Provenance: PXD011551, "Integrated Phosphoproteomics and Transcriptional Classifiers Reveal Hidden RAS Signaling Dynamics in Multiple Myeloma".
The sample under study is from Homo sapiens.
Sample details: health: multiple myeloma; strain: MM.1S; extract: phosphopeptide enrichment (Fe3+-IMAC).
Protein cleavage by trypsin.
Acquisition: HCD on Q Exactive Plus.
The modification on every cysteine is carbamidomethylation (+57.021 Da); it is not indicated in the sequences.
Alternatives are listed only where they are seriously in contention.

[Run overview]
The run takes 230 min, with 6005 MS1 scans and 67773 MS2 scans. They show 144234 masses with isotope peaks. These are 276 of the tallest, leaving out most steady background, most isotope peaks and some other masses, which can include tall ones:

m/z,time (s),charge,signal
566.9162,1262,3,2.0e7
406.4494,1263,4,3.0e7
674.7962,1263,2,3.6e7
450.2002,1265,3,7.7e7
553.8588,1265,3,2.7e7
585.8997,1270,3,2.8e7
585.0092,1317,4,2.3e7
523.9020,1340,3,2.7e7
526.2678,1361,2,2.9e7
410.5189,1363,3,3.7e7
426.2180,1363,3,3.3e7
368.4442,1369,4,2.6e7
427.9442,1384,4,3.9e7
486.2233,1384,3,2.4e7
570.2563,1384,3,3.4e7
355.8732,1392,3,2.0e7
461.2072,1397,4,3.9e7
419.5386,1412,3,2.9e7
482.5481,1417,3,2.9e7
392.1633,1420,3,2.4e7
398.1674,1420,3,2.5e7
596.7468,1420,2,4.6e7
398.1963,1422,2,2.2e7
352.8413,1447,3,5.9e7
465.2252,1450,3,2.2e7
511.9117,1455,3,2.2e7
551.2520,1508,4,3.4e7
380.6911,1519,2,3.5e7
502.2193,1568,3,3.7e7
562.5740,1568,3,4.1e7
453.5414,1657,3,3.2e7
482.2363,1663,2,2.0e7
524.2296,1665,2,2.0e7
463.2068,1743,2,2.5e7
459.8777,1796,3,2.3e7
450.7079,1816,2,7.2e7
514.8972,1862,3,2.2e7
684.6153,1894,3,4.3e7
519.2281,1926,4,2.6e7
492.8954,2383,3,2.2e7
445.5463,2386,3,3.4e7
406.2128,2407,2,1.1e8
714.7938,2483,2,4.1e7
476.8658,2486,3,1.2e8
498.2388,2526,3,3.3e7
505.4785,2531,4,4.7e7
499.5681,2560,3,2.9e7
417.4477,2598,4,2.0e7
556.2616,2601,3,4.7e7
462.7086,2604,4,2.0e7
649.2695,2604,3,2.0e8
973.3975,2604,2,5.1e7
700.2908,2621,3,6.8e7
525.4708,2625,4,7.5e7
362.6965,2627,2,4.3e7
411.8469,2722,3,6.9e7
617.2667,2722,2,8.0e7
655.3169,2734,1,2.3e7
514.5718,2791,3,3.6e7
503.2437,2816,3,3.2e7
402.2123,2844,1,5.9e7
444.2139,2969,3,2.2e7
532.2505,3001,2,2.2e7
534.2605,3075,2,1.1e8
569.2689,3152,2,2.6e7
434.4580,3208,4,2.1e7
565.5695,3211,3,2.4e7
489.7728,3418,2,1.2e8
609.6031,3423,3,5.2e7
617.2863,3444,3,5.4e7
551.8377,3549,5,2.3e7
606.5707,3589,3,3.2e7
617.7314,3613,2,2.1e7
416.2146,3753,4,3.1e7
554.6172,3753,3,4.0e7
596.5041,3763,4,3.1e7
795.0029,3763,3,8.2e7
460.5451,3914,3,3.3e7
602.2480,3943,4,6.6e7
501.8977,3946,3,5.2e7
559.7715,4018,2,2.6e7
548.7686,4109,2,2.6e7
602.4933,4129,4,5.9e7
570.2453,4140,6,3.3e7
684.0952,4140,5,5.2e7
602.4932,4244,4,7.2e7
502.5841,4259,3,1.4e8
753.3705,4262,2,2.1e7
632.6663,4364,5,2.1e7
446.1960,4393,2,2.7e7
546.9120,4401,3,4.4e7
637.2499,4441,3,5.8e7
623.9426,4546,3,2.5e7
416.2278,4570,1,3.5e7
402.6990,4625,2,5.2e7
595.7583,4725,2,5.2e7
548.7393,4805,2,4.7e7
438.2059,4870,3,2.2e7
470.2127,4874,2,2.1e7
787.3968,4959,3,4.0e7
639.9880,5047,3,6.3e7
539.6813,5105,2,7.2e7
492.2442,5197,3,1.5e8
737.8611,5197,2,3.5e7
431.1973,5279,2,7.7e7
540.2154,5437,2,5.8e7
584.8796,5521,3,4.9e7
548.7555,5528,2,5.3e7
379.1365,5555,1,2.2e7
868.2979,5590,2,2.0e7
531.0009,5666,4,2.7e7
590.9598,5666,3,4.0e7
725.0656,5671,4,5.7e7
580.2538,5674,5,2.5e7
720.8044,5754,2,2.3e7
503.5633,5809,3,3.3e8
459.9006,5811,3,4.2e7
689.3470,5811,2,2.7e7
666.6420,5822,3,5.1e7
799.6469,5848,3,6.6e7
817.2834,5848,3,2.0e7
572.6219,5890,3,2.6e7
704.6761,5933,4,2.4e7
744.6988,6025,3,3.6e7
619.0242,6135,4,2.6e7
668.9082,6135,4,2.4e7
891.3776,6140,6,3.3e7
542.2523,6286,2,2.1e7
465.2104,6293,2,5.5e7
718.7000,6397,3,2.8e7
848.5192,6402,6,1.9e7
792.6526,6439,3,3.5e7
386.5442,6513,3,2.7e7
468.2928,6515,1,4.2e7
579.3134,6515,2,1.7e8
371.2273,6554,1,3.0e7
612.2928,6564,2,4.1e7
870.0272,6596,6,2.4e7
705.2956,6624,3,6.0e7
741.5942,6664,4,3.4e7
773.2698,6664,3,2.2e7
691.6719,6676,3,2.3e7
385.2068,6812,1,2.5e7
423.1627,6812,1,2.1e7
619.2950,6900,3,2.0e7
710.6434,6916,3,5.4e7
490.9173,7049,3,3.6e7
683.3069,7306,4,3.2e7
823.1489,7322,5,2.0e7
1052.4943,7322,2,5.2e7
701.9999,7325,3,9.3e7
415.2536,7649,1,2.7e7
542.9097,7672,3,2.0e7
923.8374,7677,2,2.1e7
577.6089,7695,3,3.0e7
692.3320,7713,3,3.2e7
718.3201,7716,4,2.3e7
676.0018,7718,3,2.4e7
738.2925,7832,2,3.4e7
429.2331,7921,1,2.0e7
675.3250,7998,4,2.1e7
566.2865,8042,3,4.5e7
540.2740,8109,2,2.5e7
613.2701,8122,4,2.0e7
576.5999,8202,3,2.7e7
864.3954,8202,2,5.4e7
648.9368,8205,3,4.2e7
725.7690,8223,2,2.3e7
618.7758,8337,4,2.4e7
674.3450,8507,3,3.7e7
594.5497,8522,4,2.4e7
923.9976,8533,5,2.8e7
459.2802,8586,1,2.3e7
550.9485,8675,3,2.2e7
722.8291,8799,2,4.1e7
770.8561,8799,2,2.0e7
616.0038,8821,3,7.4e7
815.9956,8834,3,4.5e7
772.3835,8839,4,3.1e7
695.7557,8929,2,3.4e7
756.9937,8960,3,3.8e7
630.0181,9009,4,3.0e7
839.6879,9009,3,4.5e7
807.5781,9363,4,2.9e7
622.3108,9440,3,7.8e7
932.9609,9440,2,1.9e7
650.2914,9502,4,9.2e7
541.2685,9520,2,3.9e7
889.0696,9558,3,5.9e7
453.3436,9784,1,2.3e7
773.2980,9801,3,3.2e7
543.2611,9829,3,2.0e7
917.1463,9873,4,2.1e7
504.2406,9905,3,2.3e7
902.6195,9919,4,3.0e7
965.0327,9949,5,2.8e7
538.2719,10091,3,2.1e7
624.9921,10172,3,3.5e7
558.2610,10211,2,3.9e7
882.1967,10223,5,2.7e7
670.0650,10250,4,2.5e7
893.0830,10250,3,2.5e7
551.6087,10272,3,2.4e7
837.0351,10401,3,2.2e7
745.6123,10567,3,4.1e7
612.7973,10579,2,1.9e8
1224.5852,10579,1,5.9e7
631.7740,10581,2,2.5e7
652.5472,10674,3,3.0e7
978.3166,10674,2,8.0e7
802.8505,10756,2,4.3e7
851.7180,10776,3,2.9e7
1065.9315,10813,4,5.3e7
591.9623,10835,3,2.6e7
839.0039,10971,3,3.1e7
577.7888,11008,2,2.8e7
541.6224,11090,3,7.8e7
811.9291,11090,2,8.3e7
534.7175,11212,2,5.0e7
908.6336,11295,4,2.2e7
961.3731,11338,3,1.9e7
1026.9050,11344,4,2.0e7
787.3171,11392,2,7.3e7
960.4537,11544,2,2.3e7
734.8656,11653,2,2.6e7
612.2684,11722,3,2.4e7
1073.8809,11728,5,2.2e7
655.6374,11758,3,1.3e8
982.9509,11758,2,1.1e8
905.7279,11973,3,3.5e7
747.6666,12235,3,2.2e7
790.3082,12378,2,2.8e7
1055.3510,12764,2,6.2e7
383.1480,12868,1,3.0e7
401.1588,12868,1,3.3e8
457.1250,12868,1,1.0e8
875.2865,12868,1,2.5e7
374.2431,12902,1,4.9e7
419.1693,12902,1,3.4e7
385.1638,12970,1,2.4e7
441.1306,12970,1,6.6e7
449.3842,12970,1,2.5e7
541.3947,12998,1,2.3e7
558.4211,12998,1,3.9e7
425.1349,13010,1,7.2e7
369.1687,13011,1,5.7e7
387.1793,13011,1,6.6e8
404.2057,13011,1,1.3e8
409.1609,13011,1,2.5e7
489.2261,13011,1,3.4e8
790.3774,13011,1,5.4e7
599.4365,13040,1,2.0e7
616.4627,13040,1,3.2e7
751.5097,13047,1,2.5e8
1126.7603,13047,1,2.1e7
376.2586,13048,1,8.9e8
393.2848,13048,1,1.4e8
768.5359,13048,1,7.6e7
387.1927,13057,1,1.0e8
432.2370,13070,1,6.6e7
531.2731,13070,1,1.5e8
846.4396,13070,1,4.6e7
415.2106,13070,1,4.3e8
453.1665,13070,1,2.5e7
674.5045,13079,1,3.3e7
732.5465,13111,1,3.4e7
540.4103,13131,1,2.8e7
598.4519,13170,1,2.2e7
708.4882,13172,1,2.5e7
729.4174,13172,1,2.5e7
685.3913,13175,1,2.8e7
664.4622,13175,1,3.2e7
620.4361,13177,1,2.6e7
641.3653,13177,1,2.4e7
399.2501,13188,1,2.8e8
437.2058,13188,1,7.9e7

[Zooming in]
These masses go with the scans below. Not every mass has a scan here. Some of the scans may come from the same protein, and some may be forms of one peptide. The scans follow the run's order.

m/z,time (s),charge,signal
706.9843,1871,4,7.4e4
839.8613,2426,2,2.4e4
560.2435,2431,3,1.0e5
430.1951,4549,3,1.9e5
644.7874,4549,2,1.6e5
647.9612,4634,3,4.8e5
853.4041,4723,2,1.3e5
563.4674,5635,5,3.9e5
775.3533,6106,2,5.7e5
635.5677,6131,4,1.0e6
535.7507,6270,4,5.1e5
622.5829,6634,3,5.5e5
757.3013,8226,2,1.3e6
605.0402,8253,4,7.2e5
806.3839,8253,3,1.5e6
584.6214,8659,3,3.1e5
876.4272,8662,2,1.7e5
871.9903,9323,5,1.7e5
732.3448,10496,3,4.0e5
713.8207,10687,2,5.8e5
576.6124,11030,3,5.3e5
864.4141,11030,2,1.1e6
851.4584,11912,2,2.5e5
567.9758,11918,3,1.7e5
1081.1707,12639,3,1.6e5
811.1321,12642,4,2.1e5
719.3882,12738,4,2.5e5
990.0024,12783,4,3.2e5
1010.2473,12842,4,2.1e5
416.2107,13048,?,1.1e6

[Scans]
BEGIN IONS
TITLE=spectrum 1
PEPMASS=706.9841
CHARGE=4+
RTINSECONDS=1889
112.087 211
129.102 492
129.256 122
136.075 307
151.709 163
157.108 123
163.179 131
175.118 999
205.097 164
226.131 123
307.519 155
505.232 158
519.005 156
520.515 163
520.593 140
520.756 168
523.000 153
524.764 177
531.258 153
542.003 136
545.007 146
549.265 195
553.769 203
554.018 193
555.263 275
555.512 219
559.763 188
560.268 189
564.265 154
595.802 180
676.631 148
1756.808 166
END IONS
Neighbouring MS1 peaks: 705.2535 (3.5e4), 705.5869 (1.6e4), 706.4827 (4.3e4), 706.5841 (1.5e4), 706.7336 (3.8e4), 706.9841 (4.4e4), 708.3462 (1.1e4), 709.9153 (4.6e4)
Ions assigned: no ion series assigned
Shortlist: not identified

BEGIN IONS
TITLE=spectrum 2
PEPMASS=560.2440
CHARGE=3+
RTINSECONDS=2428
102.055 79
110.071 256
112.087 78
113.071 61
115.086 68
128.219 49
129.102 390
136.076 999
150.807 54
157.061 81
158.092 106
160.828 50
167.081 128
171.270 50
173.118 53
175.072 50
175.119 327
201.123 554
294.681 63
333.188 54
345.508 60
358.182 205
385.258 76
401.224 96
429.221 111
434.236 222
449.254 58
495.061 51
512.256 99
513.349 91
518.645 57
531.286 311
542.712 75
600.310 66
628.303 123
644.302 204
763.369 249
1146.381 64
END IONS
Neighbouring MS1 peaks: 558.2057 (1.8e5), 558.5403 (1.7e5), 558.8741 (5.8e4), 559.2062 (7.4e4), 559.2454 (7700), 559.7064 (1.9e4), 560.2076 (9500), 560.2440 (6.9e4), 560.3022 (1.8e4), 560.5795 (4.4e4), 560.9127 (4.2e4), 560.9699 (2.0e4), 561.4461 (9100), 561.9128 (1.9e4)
Ions assigned:
175.119,y1
333.188,y3
434.236,y4
531.286,y5
358.182,b3
429.221,b4
644.302,b6
158.092,y1-NH3
600.310,y6-H3PO4
763.369,y7-H3PO4
512.256,b5-H2O
401.224,a4
157.061,internal SS-H2O
175.072,internal SS
112.087,immonium R-NH3
136.076,immonium Y
Shortlist:
  RSNATNSSYS[Phospho]PTTGR (0.95)
From: Rho guanine nucleotide exchange factor TIAM1 (TIAM1, Q13009)

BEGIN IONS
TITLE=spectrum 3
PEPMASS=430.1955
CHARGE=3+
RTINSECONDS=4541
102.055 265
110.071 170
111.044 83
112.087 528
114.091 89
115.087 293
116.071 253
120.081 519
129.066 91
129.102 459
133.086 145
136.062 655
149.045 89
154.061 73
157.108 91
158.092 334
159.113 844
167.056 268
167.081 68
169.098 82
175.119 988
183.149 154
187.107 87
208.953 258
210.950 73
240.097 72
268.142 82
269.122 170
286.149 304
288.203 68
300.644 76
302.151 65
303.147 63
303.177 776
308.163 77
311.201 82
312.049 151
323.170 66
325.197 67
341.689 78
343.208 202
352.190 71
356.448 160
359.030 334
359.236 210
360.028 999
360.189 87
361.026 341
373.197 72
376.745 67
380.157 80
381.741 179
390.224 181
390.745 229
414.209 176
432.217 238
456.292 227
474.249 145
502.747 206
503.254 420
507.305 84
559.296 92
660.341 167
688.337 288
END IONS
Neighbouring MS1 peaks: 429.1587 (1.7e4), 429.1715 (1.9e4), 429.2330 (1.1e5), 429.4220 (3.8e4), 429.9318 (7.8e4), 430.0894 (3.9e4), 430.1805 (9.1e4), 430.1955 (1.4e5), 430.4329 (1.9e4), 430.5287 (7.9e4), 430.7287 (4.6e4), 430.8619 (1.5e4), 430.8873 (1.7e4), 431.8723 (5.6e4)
Ions assigned:
175.119,y1
303.177,y2
432.217,y3
503.254,y4
187.107,b2
343.208,b3
157.108,y1-H2O
158.092,y1-NH3
286.149,y2-NH3
414.209,y3-H2O
502.747,y8-H3PO4 2+
169.098,b2-H2O
325.197,b3-H2O
559.296,b5-H3PO4
688.337,b6-H3PO4
159.113,a2
102.055,immonium E
112.087,immonium R-NH3
120.081,immonium F
Shortlist:
  SVRFS[Phospho]EAEQR (0.98)
From: DNA replication licensing factor MCM7 (MCM7, P33993)

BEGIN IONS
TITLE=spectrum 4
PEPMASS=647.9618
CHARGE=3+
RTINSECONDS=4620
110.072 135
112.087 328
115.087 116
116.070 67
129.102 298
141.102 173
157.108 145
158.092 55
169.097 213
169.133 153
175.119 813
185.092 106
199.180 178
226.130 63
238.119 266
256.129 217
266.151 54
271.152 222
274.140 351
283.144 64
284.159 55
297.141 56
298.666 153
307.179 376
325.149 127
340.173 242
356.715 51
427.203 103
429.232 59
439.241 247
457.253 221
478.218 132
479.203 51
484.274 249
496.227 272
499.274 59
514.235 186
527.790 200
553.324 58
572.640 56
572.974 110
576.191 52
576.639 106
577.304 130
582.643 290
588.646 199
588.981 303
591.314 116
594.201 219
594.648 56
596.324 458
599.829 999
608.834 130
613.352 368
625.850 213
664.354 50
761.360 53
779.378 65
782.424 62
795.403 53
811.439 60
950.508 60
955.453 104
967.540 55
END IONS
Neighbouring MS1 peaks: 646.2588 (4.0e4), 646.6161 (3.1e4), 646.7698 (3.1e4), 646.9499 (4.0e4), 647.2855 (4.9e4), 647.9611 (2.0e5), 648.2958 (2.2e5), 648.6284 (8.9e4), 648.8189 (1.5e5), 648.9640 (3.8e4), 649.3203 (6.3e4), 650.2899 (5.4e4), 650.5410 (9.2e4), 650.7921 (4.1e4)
Ions assigned:
175.119,y1
613.352,y5
307.179,y5 2+
356.715,y6 2+
967.540,y9
484.274,y9 2+
527.790,y10 2+
625.850,y12 2+
271.152,b2
157.108,y1-H2O
158.092,y1-NH3
499.274,y4-NH3
596.324,y5-NH3
298.666,y5-NH3 2+
782.424,y7-NH3
950.508,y9-NH3
340.173,b3-H3PO4
427.203,b4-H3PO4
594.201,b5-H3PO4
238.119,internal SPA-H2O
256.129,internal SPA
266.151,internal PVS-H2O
284.159,internal PVS
439.241,internal PGQR
112.087,immonium R-NH3
Shortlist:
  RNS[Phospho]SS[Phospho]PVSPASVPGQRR (0.70)
  RNSS[Phospho]S[Phospho]PVSPASVPGQRR (0.25)
From: Probable E3 ubiquitin-protein ligase IRF2BPL (IRF2BPL, Q9H1B7)

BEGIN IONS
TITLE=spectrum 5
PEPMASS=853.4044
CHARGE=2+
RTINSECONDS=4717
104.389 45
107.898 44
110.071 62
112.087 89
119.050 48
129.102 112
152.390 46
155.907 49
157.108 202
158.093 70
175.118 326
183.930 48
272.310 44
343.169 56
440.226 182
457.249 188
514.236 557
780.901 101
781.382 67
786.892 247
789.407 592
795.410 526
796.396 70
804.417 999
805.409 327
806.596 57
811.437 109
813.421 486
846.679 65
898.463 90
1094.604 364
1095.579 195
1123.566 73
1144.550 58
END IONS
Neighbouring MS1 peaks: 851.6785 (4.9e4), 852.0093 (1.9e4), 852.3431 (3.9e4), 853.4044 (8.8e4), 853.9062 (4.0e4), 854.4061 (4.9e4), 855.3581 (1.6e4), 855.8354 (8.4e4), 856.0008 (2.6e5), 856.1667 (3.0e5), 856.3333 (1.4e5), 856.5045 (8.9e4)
Ions assigned:
175.118,y1
457.249,y4
811.437,y8
898.463,y9
1094.604,y11
157.108,y1-H2O
158.093,y1-NH3
343.169,y3-NH3
440.226,y4-NH3
514.236,b5-H3PO4
804.417,precursor-H3PO4 2+
112.087,immonium R-NH3
Shortlist:
  RNSSS[Phospho]PVSPASVPGQR (0.85)
From: Probable E3 ubiquitin-protein ligase IRF2BPL (IRF2BPL, Q9H1B7)

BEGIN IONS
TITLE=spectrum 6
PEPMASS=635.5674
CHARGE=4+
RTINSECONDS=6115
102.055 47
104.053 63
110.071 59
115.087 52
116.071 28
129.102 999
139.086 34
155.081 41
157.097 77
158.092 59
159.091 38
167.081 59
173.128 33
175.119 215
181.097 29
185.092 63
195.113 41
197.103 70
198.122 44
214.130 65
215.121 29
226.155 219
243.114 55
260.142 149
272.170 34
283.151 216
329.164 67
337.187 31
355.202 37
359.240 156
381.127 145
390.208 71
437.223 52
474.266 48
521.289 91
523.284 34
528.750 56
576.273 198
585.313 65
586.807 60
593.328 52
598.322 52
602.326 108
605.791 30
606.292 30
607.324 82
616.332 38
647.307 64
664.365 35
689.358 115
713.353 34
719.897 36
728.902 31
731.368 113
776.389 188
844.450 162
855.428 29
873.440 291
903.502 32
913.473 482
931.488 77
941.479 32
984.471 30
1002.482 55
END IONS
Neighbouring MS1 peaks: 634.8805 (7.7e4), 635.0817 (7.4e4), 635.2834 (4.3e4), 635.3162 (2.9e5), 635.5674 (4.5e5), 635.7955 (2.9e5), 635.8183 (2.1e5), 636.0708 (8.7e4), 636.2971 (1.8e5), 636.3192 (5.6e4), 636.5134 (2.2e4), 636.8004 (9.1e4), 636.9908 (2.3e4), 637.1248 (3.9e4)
Ions assigned:
175.119,y1
390.208,y3
576.273,y5
689.358,y6
776.389,y7
873.440,y8
437.223,y8 2+
1002.482,y9
214.130,b2
381.127,b3
528.750,b9 2+
605.791,b11 2+
158.092,y1-NH3
855.428,y8-H2O
984.471,y9-H2O
197.103,b2-NH3
283.151,b3-H3PO4
606.292,b6-H3PO4
607.324,b12-H3PO4 2+
647.307,b12-H2O 2+
719.897,b14-H3PO4 2+
102.055,immonium E
Shortlist:
  GRS[Phospho]PPERPVPGTPKEPSLGEQSR at M+1 (0.90)
From: Microtubule cross-linking factor 1 (MTCL1, Q9Y4B5)

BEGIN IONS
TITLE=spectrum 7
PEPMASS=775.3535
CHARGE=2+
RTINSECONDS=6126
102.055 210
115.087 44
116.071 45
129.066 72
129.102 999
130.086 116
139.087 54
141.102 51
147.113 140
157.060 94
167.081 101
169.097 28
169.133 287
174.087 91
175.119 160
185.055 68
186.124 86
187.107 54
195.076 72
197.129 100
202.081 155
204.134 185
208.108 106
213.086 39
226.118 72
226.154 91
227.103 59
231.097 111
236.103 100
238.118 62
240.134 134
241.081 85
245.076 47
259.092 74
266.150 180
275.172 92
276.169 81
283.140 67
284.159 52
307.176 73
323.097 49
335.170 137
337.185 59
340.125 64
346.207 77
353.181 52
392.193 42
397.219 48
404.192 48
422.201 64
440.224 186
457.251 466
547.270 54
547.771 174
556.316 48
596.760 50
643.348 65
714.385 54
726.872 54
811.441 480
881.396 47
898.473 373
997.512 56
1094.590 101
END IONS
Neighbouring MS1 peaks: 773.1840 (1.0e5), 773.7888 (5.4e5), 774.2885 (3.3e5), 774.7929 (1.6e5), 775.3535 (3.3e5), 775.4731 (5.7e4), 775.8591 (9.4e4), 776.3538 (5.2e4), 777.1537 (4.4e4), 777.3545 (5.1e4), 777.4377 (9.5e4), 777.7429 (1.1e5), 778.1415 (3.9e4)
Relative to scan 5, the neutral mass is about 156.10 Da lighter. Shared peaks include scan 5's y1, y4, y8, y9 and y11.
Ions assigned:
175.119,y1
457.251,y4
556.316,y5
643.348,y6
714.385,y7
811.441,y8
898.473,y9
1094.590,y11
202.081,b2
440.224,y4-NH3
397.219,y8-H2O 2+
185.055,b2-NH3
174.087,a2
266.150,internal PVS-H2O
283.140,internal PGQ
284.159,internal PVS
Shortlist:
  NSSS[Phospho]PVSPASVPGQR (0.85)
  NSS[Phospho]SPVSPASVPGQR (0.15)
From: Probable E3 ubiquitin-protein ligase IRF2BPL (IRF2BPL, Q9H1B7)

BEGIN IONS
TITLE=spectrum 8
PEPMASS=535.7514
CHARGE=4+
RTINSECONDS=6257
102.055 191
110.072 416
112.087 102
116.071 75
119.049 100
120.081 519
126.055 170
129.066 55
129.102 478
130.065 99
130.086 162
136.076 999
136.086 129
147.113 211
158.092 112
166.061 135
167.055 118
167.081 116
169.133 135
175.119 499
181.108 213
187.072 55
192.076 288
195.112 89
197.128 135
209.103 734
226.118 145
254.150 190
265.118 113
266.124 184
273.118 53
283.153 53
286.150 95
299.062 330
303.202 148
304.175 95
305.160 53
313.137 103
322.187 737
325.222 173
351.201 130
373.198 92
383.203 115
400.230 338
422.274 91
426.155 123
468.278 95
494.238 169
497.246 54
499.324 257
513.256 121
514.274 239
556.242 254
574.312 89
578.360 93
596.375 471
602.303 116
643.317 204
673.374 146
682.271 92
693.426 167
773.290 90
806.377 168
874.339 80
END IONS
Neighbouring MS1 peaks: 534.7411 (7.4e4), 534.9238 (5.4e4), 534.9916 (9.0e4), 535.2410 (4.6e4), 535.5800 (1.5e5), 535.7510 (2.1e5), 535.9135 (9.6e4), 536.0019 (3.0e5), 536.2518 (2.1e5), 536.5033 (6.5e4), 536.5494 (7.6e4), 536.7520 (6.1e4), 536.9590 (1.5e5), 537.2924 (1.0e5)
Ions assigned:
147.113,y1
303.202,y3
499.324,y5
596.375,y6
693.426,y7
209.103,b2
266.124,b3
426.155,b4
129.102,y1-H2O
130.086,y1-NH3
181.108,a2
254.150,internal PVG
351.201,internal PPVG
110.072,immonium H
112.087,immonium R-NH3
120.081,immonium F
Shortlist:
  AHGCFQDGRS[Phospho]PGPPPPVGVK (0.90)
From: Probable E3 ubiquitin-protein ligase IRF2BPL (IRF2BPL, Q9H1B7)

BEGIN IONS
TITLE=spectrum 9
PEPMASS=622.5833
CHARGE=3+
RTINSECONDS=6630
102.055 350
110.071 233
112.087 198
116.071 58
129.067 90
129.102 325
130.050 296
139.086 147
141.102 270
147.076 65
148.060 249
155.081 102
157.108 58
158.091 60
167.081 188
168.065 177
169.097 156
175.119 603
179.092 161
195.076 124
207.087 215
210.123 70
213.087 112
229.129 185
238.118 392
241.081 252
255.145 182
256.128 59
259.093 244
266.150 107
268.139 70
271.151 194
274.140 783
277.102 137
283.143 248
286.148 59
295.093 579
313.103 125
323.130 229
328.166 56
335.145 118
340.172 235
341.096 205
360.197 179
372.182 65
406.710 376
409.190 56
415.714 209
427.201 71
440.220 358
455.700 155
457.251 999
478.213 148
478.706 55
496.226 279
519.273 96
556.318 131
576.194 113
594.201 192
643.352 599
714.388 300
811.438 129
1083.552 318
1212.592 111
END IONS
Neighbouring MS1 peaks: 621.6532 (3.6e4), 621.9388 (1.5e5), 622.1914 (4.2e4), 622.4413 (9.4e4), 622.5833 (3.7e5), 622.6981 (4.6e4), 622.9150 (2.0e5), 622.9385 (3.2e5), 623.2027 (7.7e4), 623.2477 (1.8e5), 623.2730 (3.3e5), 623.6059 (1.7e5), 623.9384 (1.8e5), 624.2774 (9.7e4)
Compared with scan 5, this peptide measures about 159.93 Da heavier. The peaks in common include scan 5's y1, y4 and y8.
Ions assigned:
175.119,y1
360.197,y3
457.251,y4
229.129,y4 2+
556.318,y5
643.352,y6
714.388,y7
811.438,y8
271.151,b2
157.108,y1-H2O
158.091,y1-NH3
286.148,y2-NH3
440.220,y4-NH3
340.172,b3-H3PO4
427.201,b4-H3PO4
594.201,b5-H3PO4
238.118,internal PAS-H2O
256.128,internal PAS
112.087,immonium R-NH3
Shortlist:
  RNS[Phospho]SS[Phospho]PVS[Phospho]PASVPGQR (0.65)
  RNSS[Phospho]S[Phospho]PVS[Phospho]PASVPGQR (0.30)
From: Probable E3 ubiquitin-protein ligase IRF2BPL (IRF2BPL, Q9H1B7)

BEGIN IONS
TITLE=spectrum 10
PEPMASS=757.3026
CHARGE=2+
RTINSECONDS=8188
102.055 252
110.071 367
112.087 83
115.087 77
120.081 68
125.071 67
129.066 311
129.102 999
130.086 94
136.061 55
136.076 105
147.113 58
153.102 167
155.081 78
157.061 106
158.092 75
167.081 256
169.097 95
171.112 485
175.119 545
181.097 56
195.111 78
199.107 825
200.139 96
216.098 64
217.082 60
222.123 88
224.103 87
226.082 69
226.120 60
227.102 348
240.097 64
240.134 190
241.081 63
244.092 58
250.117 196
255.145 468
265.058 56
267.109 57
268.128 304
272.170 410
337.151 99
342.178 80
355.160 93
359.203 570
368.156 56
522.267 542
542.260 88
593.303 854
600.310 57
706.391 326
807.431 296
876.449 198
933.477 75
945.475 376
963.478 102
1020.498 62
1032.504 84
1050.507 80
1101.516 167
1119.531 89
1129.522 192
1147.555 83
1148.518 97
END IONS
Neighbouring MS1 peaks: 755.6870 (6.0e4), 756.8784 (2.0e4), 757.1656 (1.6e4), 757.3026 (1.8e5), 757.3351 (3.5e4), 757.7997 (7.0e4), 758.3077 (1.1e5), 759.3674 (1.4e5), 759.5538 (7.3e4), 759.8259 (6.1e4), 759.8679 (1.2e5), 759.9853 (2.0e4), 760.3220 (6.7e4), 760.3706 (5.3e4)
Ions assigned:
175.119,y1
272.170,y2
359.203,y3
522.267,y4
593.303,y5
706.391,y6
807.431,y7
199.107,b2
158.092,y1-NH3
255.145,y2-NH3
342.178,y3-NH3
876.449,y8-H3PO4
181.097,b2-H2O
268.128,b3-H3PO4
355.160,b4-H3PO4
171.112,a2
265.058,internal PS[Phospho]
112.087,immonium R-NH3
136.076,immonium Y
Shortlist:
  TPS[Phospho]SSS[Phospho]TLAYSPR (0.75)
  TPS[Phospho]SS[Phospho]STLAYSPR (0.10)
  TPSS[Phospho]SS[Phospho]TLAYSPR (0.05)
From: E3 ubiquitin-protein ligase TRAF7 (TRAF7, Q6Q0C0)

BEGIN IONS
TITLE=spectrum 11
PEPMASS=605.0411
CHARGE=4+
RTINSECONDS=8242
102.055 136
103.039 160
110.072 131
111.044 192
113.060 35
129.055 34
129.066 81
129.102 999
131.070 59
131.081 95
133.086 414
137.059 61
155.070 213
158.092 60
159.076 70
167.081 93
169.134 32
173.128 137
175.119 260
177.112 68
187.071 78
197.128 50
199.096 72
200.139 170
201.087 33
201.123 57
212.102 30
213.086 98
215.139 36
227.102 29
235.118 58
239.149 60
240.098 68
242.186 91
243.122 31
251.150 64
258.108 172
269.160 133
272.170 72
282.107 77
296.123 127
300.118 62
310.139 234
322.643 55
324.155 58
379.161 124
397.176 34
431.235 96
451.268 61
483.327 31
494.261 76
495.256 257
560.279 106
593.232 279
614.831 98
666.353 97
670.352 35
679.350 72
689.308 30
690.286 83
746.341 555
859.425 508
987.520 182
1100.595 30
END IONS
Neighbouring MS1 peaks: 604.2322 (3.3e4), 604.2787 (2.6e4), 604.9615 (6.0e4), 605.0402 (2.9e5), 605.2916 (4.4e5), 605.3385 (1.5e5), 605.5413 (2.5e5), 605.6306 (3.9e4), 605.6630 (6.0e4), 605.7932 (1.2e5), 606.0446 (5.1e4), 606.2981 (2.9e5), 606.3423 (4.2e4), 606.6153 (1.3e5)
Ions assigned:
175.119,y1
431.235,y3
560.279,y4
746.341,y6
859.425,y7
987.520,y8
494.261,y8 2+
1100.595,y9
614.831,y11 2+
679.350,y12 2+
200.139,b2
593.232,b5
690.286,b6
158.092,y1-NH3
670.352,y12-H2O 2+
269.160,b3-H3PO4
495.256,b5-H3PO4
240.098,internal AEG-H2O
258.108,internal AEG
282.107,internal PDS-H2O
300.118,internal PDS
310.139,internal PPD
324.155,internal PEP
102.055,immonium E
Shortlist:
  KAS[Phospho]PEPPDSAEGALKLGEEQQR (0.99)
From: Probable E3 ubiquitin-protein ligase IRF2BPL (IRF2BPL, Q9H1B7)

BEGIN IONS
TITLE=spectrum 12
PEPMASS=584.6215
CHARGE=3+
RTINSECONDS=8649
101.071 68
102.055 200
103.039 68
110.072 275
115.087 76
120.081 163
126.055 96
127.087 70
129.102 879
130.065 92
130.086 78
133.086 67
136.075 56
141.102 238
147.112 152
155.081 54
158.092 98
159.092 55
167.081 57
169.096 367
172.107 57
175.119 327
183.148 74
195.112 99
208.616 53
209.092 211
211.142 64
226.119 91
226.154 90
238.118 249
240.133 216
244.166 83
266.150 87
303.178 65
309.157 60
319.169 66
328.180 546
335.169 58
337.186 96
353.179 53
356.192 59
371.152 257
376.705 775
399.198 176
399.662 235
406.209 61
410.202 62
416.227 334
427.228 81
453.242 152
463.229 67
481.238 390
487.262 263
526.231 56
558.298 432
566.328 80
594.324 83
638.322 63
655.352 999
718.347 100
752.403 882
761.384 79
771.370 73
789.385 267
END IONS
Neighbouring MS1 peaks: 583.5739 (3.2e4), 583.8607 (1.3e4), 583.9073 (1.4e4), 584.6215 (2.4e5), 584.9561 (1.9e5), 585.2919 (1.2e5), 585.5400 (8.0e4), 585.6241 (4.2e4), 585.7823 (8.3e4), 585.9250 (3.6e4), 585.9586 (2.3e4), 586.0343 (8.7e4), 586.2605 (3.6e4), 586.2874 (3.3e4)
Ions assigned:
175.119,y1
319.169,y3
416.227,y4
208.616,y4 2+
487.262,y5
558.298,y6
655.352,y7
328.180,y7 2+
752.403,y8
376.705,y8 2+
169.096,b2
158.092,y1-NH3
399.198,y4-NH3
638.322,y7-NH3
238.118,b3-H3PO4
309.157,b4-H3PO4
406.209,b5-H3PO4
718.347,b9-H3PO4
789.385,b10-H3PO4
141.102,a2
127.087,internal PG-CO
155.081,internal PG
183.148,internal LP-CO
195.112,internal PP
211.142,internal LP
240.133,internal PAA
266.150,internal APP
337.186,internal PPAA
353.179,internal PPGT
410.202,internal PPGTG
481.238,internal PPGTGA
Shortlist:
  APS[Phospho]APPGTGALPPAAPSGR (0.80)
  APSAPPGT[Phospho]GALPPAAPSGR (0.15)
From: Probable E3 ubiquitin-protein ligase IRF2BPL (IRF2BPL, Q9H1B7)

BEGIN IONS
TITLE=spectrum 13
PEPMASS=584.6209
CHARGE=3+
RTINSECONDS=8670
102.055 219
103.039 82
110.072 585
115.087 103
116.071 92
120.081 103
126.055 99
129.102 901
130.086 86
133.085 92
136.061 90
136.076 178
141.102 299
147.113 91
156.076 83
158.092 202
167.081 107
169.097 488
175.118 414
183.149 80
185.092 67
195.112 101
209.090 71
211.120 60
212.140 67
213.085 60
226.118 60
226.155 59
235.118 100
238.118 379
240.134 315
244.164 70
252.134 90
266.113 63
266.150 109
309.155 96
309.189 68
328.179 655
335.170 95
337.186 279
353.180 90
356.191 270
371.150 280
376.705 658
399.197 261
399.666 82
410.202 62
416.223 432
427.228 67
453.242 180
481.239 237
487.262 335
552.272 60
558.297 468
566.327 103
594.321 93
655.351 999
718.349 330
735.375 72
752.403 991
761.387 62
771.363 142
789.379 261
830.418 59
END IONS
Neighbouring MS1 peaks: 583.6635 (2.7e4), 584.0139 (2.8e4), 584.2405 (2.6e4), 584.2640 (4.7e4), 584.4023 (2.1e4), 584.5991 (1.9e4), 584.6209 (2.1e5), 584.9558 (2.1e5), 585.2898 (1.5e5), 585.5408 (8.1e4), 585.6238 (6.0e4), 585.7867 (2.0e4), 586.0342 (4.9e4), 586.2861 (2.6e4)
Ions assigned:
175.118,y1
416.223,y4
487.262,y5
558.297,y6
655.351,y7
328.179,y7 2+
752.403,y8
376.705,y8 2+
169.097,b2
158.092,y1-NH3
399.197,y4-NH3
735.375,y8-NH3
238.118,b3-H3PO4
309.155,b4-H3PO4
718.349,b9-H3PO4
141.102,a2
167.081,internal PS-H2O
185.092,internal PS
195.112,internal PP
240.134,internal PAA
252.134,internal PPG
266.150,internal APP
337.186,internal PPAA
353.180,internal PPGT
410.202,internal PPGTG
481.239,internal PPGTGA
Shortlist:
  APS[Phospho]APPGTGALPPAAPSGR (0.65)
  APSAPPGT[Phospho]GALPPAAPSGR (0.30)
From: Probable E3 ubiquitin-protein ligase IRF2BPL (IRF2BPL, Q9H1B7)

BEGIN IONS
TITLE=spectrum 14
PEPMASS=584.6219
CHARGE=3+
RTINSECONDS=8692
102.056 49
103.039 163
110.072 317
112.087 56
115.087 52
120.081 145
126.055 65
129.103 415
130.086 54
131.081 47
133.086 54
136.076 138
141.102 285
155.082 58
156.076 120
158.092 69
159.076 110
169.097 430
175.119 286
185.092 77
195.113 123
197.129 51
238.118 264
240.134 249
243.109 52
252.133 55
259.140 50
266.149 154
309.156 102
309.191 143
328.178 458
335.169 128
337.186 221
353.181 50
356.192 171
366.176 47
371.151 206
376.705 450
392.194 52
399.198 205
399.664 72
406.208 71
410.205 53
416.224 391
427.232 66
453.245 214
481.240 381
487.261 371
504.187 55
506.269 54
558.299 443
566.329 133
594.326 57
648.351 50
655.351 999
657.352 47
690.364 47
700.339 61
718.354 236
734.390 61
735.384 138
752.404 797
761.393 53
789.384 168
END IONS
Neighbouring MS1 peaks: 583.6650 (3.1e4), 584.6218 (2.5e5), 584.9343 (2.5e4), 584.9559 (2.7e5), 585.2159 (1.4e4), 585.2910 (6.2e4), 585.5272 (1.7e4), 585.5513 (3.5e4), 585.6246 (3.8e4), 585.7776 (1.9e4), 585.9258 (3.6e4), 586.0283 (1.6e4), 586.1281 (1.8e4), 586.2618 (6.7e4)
Ions assigned:
175.119,y1
416.224,y4
487.261,y5
558.299,y6
655.351,y7
328.178,y7 2+
752.404,y8
376.705,y8 2+
169.097,b2
504.187,b5
158.092,y1-NH3
399.198,y4-NH3
734.390,y8-H2O
735.384,y8-NH3
238.118,b3-H3PO4
309.156,b4-H3PO4
406.208,b5-H3PO4
718.354,b9-H3PO4
789.384,b10-H3PO4
141.102,a2
131.081,internal GT-CO
155.082,internal PG
159.076,internal GT
185.092,internal PS
195.113,internal PP
240.134,internal PAA
252.133,internal PPG
266.149,internal APP
337.186,internal PPAA
353.181,internal PPGT
410.205,internal PPGTG
481.240,internal PPGTGA
112.087,immonium R-NH3
Shortlist:
  APS[Phospho]APPGTGALPPAAPSGR (0.90)
  APSAPPGT[Phospho]GALPPAAPSGR (0.10)
From: Probable E3 ubiquitin-protein ligase IRF2BPL (IRF2BPL, Q9H1B7)

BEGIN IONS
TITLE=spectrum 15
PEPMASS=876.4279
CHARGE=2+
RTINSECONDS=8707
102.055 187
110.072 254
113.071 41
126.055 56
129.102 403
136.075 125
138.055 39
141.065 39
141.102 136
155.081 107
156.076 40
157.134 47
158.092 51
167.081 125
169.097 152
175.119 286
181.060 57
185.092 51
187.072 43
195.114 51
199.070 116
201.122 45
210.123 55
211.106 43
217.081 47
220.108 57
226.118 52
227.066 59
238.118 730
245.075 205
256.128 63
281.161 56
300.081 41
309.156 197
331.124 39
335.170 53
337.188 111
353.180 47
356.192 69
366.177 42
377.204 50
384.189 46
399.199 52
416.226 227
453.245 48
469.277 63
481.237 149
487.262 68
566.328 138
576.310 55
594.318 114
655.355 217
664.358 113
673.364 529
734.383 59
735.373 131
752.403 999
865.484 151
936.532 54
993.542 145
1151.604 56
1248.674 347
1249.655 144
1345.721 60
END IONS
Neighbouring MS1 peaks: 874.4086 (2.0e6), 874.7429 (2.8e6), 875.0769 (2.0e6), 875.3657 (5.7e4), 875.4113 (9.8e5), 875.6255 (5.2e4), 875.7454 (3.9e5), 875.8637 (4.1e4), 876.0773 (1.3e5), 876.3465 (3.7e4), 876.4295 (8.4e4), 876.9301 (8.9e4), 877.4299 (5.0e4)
Same neutral mass as scan 14, in a different charge state and at about the same time. Shared peaks include scan 14's b2, y1, y4, y5, y7 and y8.
Ions assigned:
175.119,y1
416.226,y4
487.262,y5
655.355,y7
752.403,y8
865.484,y9
936.532,y10
993.542,y11
1151.604,y13
576.310,y13 2+
1248.674,y14
1345.721,y15
673.364,y15 2+
169.097,b2
158.092,y1-NH3
399.199,y4-NH3
734.383,y8-H2O
735.373,y8-NH3
664.358,y15-H2O 2+
238.118,b3-H3PO4
309.156,b4-H3PO4
141.102,a2
155.081,internal PG
167.081,internal PS-H2O
185.092,internal PS
195.114,internal PP
256.128,internal PGT
337.188,internal PPAA
353.180,internal PPGT
384.189,internal PGTGA
481.237,internal PPGTGA
Shortlist:
  APS[Phospho]APPGTGALPPAAPSGR (0.99)
From: Probable E3 ubiquitin-protein ligase IRF2BPL (IRF2BPL, Q9H1B7)

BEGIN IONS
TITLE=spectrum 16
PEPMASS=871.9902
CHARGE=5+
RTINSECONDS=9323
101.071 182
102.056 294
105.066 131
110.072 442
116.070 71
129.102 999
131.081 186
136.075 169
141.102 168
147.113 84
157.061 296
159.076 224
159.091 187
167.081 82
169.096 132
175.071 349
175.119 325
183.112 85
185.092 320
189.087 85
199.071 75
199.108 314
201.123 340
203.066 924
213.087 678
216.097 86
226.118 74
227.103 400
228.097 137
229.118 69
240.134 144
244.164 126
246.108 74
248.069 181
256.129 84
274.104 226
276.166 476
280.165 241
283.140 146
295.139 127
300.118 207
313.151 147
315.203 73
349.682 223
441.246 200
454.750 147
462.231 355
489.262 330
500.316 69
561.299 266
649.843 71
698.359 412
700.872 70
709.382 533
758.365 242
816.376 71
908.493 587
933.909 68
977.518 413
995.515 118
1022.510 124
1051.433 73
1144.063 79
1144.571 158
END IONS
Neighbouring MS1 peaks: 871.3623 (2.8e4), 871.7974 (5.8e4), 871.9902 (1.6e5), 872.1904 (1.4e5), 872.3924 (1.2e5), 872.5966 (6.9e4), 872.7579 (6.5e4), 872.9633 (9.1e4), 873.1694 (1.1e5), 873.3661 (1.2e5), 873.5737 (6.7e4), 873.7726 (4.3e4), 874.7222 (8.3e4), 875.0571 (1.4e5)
Ions assigned:
175.119,y1
276.166,y2
462.231,y4
561.299,y5
698.359,y6
349.682,y6 2+
908.493,y8
454.750,y8 2+
758.365,y13 2+
203.066,b2
274.104,b3
977.518,y9-H3PO4
489.262,y9-H3PO4 2+
709.382,y13-H3PO4 2+
175.071,a2
246.108,a3
131.081,internal TG-CO
141.102,internal AP-CO
159.076,internal TG
167.081,internal PS-H2O
169.096,internal AP
185.092,internal PS
189.087,internal ST
201.123,internal LD-CO
213.087,internal PD
216.097,internal SQ
226.118,internal QP
229.118,internal LD
283.140,internal QPG
295.139,internal PSQ-H2O
300.118,internal PDS
313.151,internal PSQ
441.246,internal PSQK
101.071,immonium Q
102.056,immonium E
110.072,immonium H
159.091,immonium W
Shortlist:
  SDAPDSTGDQPGLHQDNSSNGKSEWLDPSQKS[Phospho]PLHVGETR at M+2 (0.75)
  SDAPDSTGDQPGLHQDNSSN[Deamidated]GKSEWLDPS[Phospho]QKSPLHVGETR at M+1 (0.10)
From: Transcription intermediary factor 1-alpha (TRIM24, O15164)

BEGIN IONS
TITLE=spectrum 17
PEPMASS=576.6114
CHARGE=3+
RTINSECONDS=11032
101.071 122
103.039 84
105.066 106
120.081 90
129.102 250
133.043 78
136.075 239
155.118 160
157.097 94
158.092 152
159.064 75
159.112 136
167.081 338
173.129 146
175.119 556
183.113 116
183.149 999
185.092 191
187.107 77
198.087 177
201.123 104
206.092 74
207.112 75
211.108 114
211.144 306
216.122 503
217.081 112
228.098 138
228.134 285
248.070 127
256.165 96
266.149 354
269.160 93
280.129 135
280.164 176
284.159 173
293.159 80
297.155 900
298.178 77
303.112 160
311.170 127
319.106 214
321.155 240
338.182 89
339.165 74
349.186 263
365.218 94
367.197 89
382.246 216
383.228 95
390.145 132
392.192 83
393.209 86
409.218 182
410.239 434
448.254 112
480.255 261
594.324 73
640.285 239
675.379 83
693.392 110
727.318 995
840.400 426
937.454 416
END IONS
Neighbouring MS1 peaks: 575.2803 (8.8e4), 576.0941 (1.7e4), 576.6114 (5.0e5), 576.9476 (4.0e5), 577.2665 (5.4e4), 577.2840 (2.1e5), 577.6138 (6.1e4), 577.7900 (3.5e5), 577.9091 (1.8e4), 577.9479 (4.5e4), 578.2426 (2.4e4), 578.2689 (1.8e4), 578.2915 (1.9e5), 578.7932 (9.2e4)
Ions assigned:
175.119,y1
338.182,y2
409.218,y3
480.255,y4
640.285,y5
727.318,y6
840.400,y7
937.454,y8
228.134,b2
158.092,y1-NH3
321.155,y2-NH3
392.192,y3-NH3
211.108,b2-NH3
297.155,b3-H3PO4
410.239,b4-H3PO4
594.324,b6-H3PO4
693.392,b7-H3PO4
157.097,internal PS-CO
159.112,internal SV-CO
167.081,internal PS-H2O
173.129,internal LS-CO
183.113,internal LS-H2O
183.149,internal LP-CO
185.092,internal PS
187.107,internal SV
201.123,internal LS
211.144,internal LP
248.070,internal SC
266.149,internal PSV-H2O
280.164,internal LPS-H2O
284.159,internal PSV
298.178,internal LPS
303.112,internal CAA
319.106,internal SCA
390.145,internal SCAA
101.071,immonium Q
133.043,immonium C(cam)
136.075,immonium Y
Shortlist:
  VQS[Phospho]LPSVPLSCAAYR (0.90)
  VQSLPS[Phospho]VPLSCAAYR (0.05)
From: Patatin-like phospholipase domain-containing protein 2 (PNPLA2, Q96AD5)

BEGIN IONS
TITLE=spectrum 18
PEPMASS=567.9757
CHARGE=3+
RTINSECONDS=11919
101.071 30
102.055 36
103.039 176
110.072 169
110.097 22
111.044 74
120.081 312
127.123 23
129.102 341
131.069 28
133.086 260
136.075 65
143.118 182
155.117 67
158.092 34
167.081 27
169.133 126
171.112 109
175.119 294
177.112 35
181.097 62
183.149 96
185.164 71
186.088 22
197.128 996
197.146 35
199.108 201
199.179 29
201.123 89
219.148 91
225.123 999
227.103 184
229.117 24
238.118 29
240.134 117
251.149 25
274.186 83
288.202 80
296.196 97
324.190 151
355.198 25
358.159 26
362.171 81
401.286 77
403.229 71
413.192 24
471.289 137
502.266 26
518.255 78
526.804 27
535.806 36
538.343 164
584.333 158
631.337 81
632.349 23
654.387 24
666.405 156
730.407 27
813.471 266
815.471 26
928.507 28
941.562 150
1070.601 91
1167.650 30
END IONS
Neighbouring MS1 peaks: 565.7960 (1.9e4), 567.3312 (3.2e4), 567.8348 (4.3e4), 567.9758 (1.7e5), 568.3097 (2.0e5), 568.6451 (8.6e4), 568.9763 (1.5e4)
Ions assigned:
175.119,y1
288.202,y2
401.286,y3
538.343,y4
666.405,y5
813.471,y6
941.562,y7
471.289,y7 2+
1070.601,y8
535.806,y8 2+
1167.650,y9
584.333,y9 2+
158.092,y1-NH3
526.804,y8-H2O 2+
225.123,b2-H3PO4
324.190,b3-H3PO4
199.108,internal PE-CO
227.103,internal PE
251.149,internal HI
355.198,internal PEK
413.192,internal FQH
502.266,internal PEKF
101.071,immonium Q
102.055,immonium E
110.072,immonium H
120.081,immonium F
Shortlist:
  [Acetyl]-S[Phospho]LVIPEKFQHILR (0.99)
From: Small ribosomal subunit protein uS13 (RPS18, P62269)

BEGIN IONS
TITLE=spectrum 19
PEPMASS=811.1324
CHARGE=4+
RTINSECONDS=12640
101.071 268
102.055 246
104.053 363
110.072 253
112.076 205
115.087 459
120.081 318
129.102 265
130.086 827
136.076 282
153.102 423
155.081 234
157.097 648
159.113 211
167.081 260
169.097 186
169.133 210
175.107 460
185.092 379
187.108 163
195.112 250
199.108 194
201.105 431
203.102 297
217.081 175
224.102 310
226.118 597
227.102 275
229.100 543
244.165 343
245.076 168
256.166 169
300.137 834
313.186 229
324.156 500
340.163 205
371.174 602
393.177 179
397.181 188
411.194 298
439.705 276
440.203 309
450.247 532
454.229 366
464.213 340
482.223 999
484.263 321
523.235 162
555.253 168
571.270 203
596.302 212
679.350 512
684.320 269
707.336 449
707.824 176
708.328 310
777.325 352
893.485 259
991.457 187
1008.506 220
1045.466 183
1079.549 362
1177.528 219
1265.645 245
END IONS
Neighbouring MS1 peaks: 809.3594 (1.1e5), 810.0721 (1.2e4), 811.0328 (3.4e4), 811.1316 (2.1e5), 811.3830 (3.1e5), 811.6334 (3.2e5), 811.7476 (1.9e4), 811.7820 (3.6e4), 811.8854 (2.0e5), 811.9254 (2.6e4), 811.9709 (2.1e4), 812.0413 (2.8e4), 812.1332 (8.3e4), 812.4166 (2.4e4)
Ions assigned:
244.165,y2
777.325,y7
991.457,y9
393.177,y11 3+
203.102,b2
684.320,b7
1177.528,b12
129.102,y1-H2O
130.086,y1-NH3
313.186,y3-H3PO4
157.097,y3-H3PO4 2+
450.247,y4-H3PO4
679.350,y7-H3PO4
893.485,y9-H3PO4
1008.506,y10-H3PO4
1079.549,y11-H3PO4
1265.645,y13-H3PO4
185.092,b2-H2O
175.107,a2
256.166,internal AAL
300.137,internal PMA
324.156,internal PPE
340.163,internal PQN
371.174,internal PMAA
397.181,internal PQNG
411.194,internal APQN
482.223,internal PPESA
555.253,internal PSPMAA
101.071,immonium Q
102.055,immonium E
104.053,immonium M
110.072,immonium H
Shortlist:
  TTPPESAPQNGPSPMAALMSVADTLGTAHS[Phospho]PK (0.90)
From: Probable E3 ubiquitin-protein ligase IRF2BPL (IRF2BPL, Q9H1B7)

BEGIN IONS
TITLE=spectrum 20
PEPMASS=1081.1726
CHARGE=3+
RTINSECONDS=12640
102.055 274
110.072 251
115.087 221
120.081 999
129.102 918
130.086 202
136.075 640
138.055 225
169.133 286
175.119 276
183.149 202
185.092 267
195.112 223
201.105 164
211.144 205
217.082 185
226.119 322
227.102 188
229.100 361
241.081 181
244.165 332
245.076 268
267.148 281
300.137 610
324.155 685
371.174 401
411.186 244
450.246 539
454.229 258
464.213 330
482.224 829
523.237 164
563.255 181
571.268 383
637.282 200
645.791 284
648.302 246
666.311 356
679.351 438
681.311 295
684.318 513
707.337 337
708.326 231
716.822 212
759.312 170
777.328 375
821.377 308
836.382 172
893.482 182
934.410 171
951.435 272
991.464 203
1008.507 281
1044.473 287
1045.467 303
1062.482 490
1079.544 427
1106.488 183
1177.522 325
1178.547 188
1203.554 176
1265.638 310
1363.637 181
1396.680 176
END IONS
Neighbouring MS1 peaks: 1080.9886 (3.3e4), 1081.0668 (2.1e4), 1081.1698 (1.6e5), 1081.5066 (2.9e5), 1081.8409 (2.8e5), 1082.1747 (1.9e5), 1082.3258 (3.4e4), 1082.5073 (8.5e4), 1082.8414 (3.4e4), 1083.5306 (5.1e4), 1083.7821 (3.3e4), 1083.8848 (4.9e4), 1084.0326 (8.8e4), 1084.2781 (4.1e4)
Same neutral mass as scan 19, at another charge and at about the same time. The peaks in common include scan 19's b7, y2, y7 and y9.
Ions assigned:
244.165,y2
777.328,y7
991.464,y9
1106.488,y10
1177.522,y11
1363.637,y13
684.318,b7
129.102,y1-H2O
130.086,y1-NH3
450.246,y4-H3PO4
679.351,y7-H3PO4
759.312,y7-H2O
893.482,y9-H3PO4
1008.507,y10-H3PO4
1079.544,y11-H3PO4
1265.638,y13-H3PO4
1396.680,y14-H3PO4
185.092,b2-H2O
666.311,b7-H2O
1062.482,b11-H2O
300.137,internal PMA
324.155,internal PPE
371.174,internal PMAA
411.186,internal PPES
482.224,internal PPESA
102.055,immonium E
110.072,immonium H
Shortlist:
  TTPPESAPQNGPSPMAALMSVADTLGTAHS[Phospho]PK (0.90)
From: Probable E3 ubiquitin-protein ligase IRF2BPL (IRF2BPL, Q9H1B7)

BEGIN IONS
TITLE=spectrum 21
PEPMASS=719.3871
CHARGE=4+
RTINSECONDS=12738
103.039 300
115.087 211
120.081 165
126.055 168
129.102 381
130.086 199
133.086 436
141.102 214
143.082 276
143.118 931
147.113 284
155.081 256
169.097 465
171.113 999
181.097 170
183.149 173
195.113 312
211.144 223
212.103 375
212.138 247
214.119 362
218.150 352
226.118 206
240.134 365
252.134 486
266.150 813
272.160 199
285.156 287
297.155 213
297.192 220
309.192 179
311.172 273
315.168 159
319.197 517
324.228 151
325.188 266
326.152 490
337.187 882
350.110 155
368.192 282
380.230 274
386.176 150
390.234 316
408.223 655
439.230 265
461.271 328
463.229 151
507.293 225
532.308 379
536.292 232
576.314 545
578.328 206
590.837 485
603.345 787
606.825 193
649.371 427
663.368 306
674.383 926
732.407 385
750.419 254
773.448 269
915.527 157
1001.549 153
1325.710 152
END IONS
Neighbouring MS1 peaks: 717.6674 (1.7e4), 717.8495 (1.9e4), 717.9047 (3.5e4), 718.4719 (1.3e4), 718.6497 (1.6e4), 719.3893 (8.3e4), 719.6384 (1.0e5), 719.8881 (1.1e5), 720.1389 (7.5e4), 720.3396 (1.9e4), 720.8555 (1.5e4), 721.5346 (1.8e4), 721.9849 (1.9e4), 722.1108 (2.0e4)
Ions assigned:
147.113,y1
218.150,y2
319.197,y3
390.234,y4
461.271,y5
532.308,y6
603.345,y7
674.383,y8
773.448,y9
915.527,y11
590.837,y14 2+
171.113,b2
272.160,b3
129.102,y1-H2O
130.086,y1-NH3
143.118,a2
212.103,internal PGG
214.119,internal AAA
240.134,internal PAA
266.150,internal PPA
285.156,internal AAAA
311.172,internal PAAA
315.168,internal AAAT
324.228,internal PLL
325.188,internal PGGL
326.152,internal PPM
337.187,internal PPAA
350.110,internal T[Phospho]PA
408.223,internal PPAAA
507.293,internal PPAAAV
536.292,internal PPMPL
649.371,internal PPMPLL
Shortlist:
  AVTPPMPLLT[Phospho]PATPGGLPPAAAVAAAAATAK (0.65)
  AVTPPMPLLTPAT[Phospho]PGGLPPAAAVAAAAATAK (0.20)
From: Poly(U)-binding-splicing factor PUF60 (PUF60, Q9UHX1)

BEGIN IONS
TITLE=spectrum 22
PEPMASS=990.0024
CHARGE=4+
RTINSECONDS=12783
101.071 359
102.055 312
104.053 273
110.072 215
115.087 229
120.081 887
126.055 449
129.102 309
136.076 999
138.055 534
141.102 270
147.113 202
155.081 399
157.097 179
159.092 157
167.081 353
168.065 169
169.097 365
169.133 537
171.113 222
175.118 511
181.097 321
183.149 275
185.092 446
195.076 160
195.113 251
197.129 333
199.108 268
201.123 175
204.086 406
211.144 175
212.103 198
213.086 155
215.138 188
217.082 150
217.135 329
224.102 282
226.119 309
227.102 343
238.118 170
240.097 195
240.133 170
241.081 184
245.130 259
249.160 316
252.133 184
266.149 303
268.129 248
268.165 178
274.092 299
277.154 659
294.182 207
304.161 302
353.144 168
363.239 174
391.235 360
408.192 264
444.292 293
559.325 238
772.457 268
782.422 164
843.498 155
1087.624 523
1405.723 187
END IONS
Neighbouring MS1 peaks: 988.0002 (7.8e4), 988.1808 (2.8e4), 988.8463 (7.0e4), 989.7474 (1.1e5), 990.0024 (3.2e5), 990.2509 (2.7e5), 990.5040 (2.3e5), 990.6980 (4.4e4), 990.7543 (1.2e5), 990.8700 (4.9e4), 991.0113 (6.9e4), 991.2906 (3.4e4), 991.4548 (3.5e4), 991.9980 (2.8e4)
Ions assigned:
175.118,y1
444.292,y4
772.457,y7
843.498,y8
1087.624,y10
1405.723,y14
277.154,b2
408.192,b3
249.160,a2
226.119,internal APG
266.149,internal PAP
268.165,internal VPA
294.182,internal PPV
559.325,internal PPPVPA
101.071,immonium Q
102.055,immonium E
104.053,immonium M
120.081,immonium F
136.076,immonium Y
Shortlist:
  YLMLPAPMLGSAET[Phospho]PPPVPAPGSPVSGSSPFATQVGVIR at M+1 (0.25)
  YLMLPAPMLGS[Phospho]AETPPPVPAPGSPVSGSSPFATQVGVIR at M+1 (0.15)
  YLMLPAPMLGSAETPPPVPAPGS[Phospho]PVSGSSPFATQVGVIR at M+1 (0.10)
From: Transcription intermediary factor 1-alpha (TRIM24, O15164), if the peptide is right

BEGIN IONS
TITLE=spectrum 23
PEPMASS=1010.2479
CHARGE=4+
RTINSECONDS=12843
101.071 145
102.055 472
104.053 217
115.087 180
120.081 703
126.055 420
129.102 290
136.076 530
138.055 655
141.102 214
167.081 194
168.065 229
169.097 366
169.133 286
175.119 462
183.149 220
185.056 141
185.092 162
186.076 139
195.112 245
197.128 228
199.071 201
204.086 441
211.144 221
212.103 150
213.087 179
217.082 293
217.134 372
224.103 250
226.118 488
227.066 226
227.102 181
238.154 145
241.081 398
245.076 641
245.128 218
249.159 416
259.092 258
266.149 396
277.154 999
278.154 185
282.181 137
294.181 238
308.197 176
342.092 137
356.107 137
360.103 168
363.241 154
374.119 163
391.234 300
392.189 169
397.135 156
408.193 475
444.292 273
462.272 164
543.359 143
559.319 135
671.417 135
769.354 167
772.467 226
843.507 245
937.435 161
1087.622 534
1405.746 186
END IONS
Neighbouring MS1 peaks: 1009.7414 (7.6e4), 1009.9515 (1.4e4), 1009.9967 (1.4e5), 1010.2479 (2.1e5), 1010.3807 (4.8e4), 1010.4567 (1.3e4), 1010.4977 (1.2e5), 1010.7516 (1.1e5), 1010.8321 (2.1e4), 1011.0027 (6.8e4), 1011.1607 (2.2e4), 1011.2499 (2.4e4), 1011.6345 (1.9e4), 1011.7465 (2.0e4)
Ions assigned:
175.119,y1
444.292,y4
543.359,y5
671.417,y6
772.467,y7
843.507,y8
1087.622,y10
1405.746,y14
277.154,b2
408.193,b3
249.159,a2
226.118,internal APG
266.149,internal PAP
282.181,internal LPA
294.181,internal PPV
391.234,internal PPPV
462.272,internal PPVPA
559.319,internal PPPVPA
101.071,immonium Q
102.055,immonium E
104.053,immonium M
120.081,immonium F
136.076,immonium Y
Shortlist:
  YLMLPAPMLGSAET[Phospho]PPPVPAPGS[Phospho]PVSGSSPFATQVGVIR at M+2 (0.25)
  YLMLPAPMLGS[Phospho]AET[Phospho]PPPVPAPGSPVSGSSPFATQVGVIR at M+2 (0.15)
  YLMLPAPMLGS[Phospho]AETPPPVPAPGS[Phospho]PVSGSSPFATQVGVIR at M+2 (0.15)
  YLMLPAPMLGSAET[Phospho]PPPVPAPGSPVSGSS[Phospho]PFATQVGVIR at M+2 (0.10)
From: Transcription intermediary factor 1-alpha (TRIM24, O15164), if the peptide is right

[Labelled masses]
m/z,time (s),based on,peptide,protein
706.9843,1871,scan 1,unknown,-
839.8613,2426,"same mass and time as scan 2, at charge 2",RSNATNSSYS[Phospho]PTTGR,TIAM1
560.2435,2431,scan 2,RSNATNSSYS[Phospho]PTTGR,TIAM1
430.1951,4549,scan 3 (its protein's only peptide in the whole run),SVRFS[Phospho]EAEQR,MCM7 (rests on one peptide)
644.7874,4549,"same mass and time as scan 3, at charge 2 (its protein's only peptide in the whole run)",SVRFS[Phospho]EAEQR,MCM7 (rests on one peptide)
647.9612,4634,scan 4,RNS[Phospho]SS[Phospho]PVSPASVPGQRR (site uncertain),IRF2BPL
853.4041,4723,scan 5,RNSSS[Phospho]PVSPASVPGQR,IRF2BPL
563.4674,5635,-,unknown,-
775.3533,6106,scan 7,NSSS[Phospho]PVSPASVPGQR (site uncertain),IRF2BPL
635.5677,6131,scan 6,GRS[Phospho]PPERPVPGTPKEPSLGEQSR at M+1,MTCL1
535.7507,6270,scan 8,AHGCFQDGRS[Phospho]PGPPPPVGVK,IRF2BPL
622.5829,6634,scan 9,RNS[Phospho]SS[Phospho]PVS[Phospho]PASVPGQR (site uncertain),IRF2BPL
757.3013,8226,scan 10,TPS[Phospho]SSS[Phospho]TLAYSPR (site uncertain),TRAF7
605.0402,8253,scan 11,KAS[Phospho]PEPPDSAEGALKLGEEQQR,IRF2BPL
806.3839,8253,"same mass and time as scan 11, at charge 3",KAS[Phospho]PEPPDSAEGALKLGEEQQR,IRF2BPL
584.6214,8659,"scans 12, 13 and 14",APS[Phospho]APPGTGALPPAAPSGR (site uncertain),IRF2BPL
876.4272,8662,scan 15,APS[Phospho]APPGTGALPPAAPSGR,IRF2BPL
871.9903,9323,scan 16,SDAPDSTGDQPGLHQDNSSNGKSEWLDPSQKS[Phospho]PLHVGETR at M+2 (modification uncertain),TRIM24
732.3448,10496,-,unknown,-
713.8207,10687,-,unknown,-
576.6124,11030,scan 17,VQS[Phospho]LPSVPLSCAAYR (site uncertain),PNPLA2
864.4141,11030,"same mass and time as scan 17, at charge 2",VQS[Phospho]LPSVPLSCAAYR (site uncertain),PNPLA2
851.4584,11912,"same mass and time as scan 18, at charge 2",[Acetyl]-S[Phospho]LVIPEKFQHILR,RPS18
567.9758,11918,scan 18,[Acetyl]-S[Phospho]LVIPEKFQHILR,RPS18
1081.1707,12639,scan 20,TTPPESAPQNGPSPMAALMSVADTLGTAHS[Phospho]PK,IRF2BPL
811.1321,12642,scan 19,TTPPESAPQNGPSPMAALMSVADTLGTAHS[Phospho]PK,IRF2BPL
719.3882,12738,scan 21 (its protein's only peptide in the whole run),AVTPPMPLLT[Phospho]PATPGGLPPAAAVAAAAATAK (site uncertain),PUF60 (rests on one peptide)
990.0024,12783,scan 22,YLMLPAPMLGSAET[Phospho]PPPVPAPGSPVSGSSPFATQVGVIR at M+1 (only a guess),"TRIM24, if the peptide is right"
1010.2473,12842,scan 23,YLMLPAPMLGSAET[Phospho]PPPVPAPGS[Phospho]PVSGSSPFATQVGVIR at M+2 (only a guess),"TRIM24, if the peptide is right"
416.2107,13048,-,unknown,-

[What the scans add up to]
- Scans 4, 5, 7, 8, 9, 11, 12, 13, 14, 15, 19 and 20: 7 peptides of Probable E3 ubiquitin-protein ligase IRF2BPL (IRF2BPL, Q9H1B7). These scans cover residues 60-79, 517-535, 545-566, 610-641 and 655-671 of its 796 residues.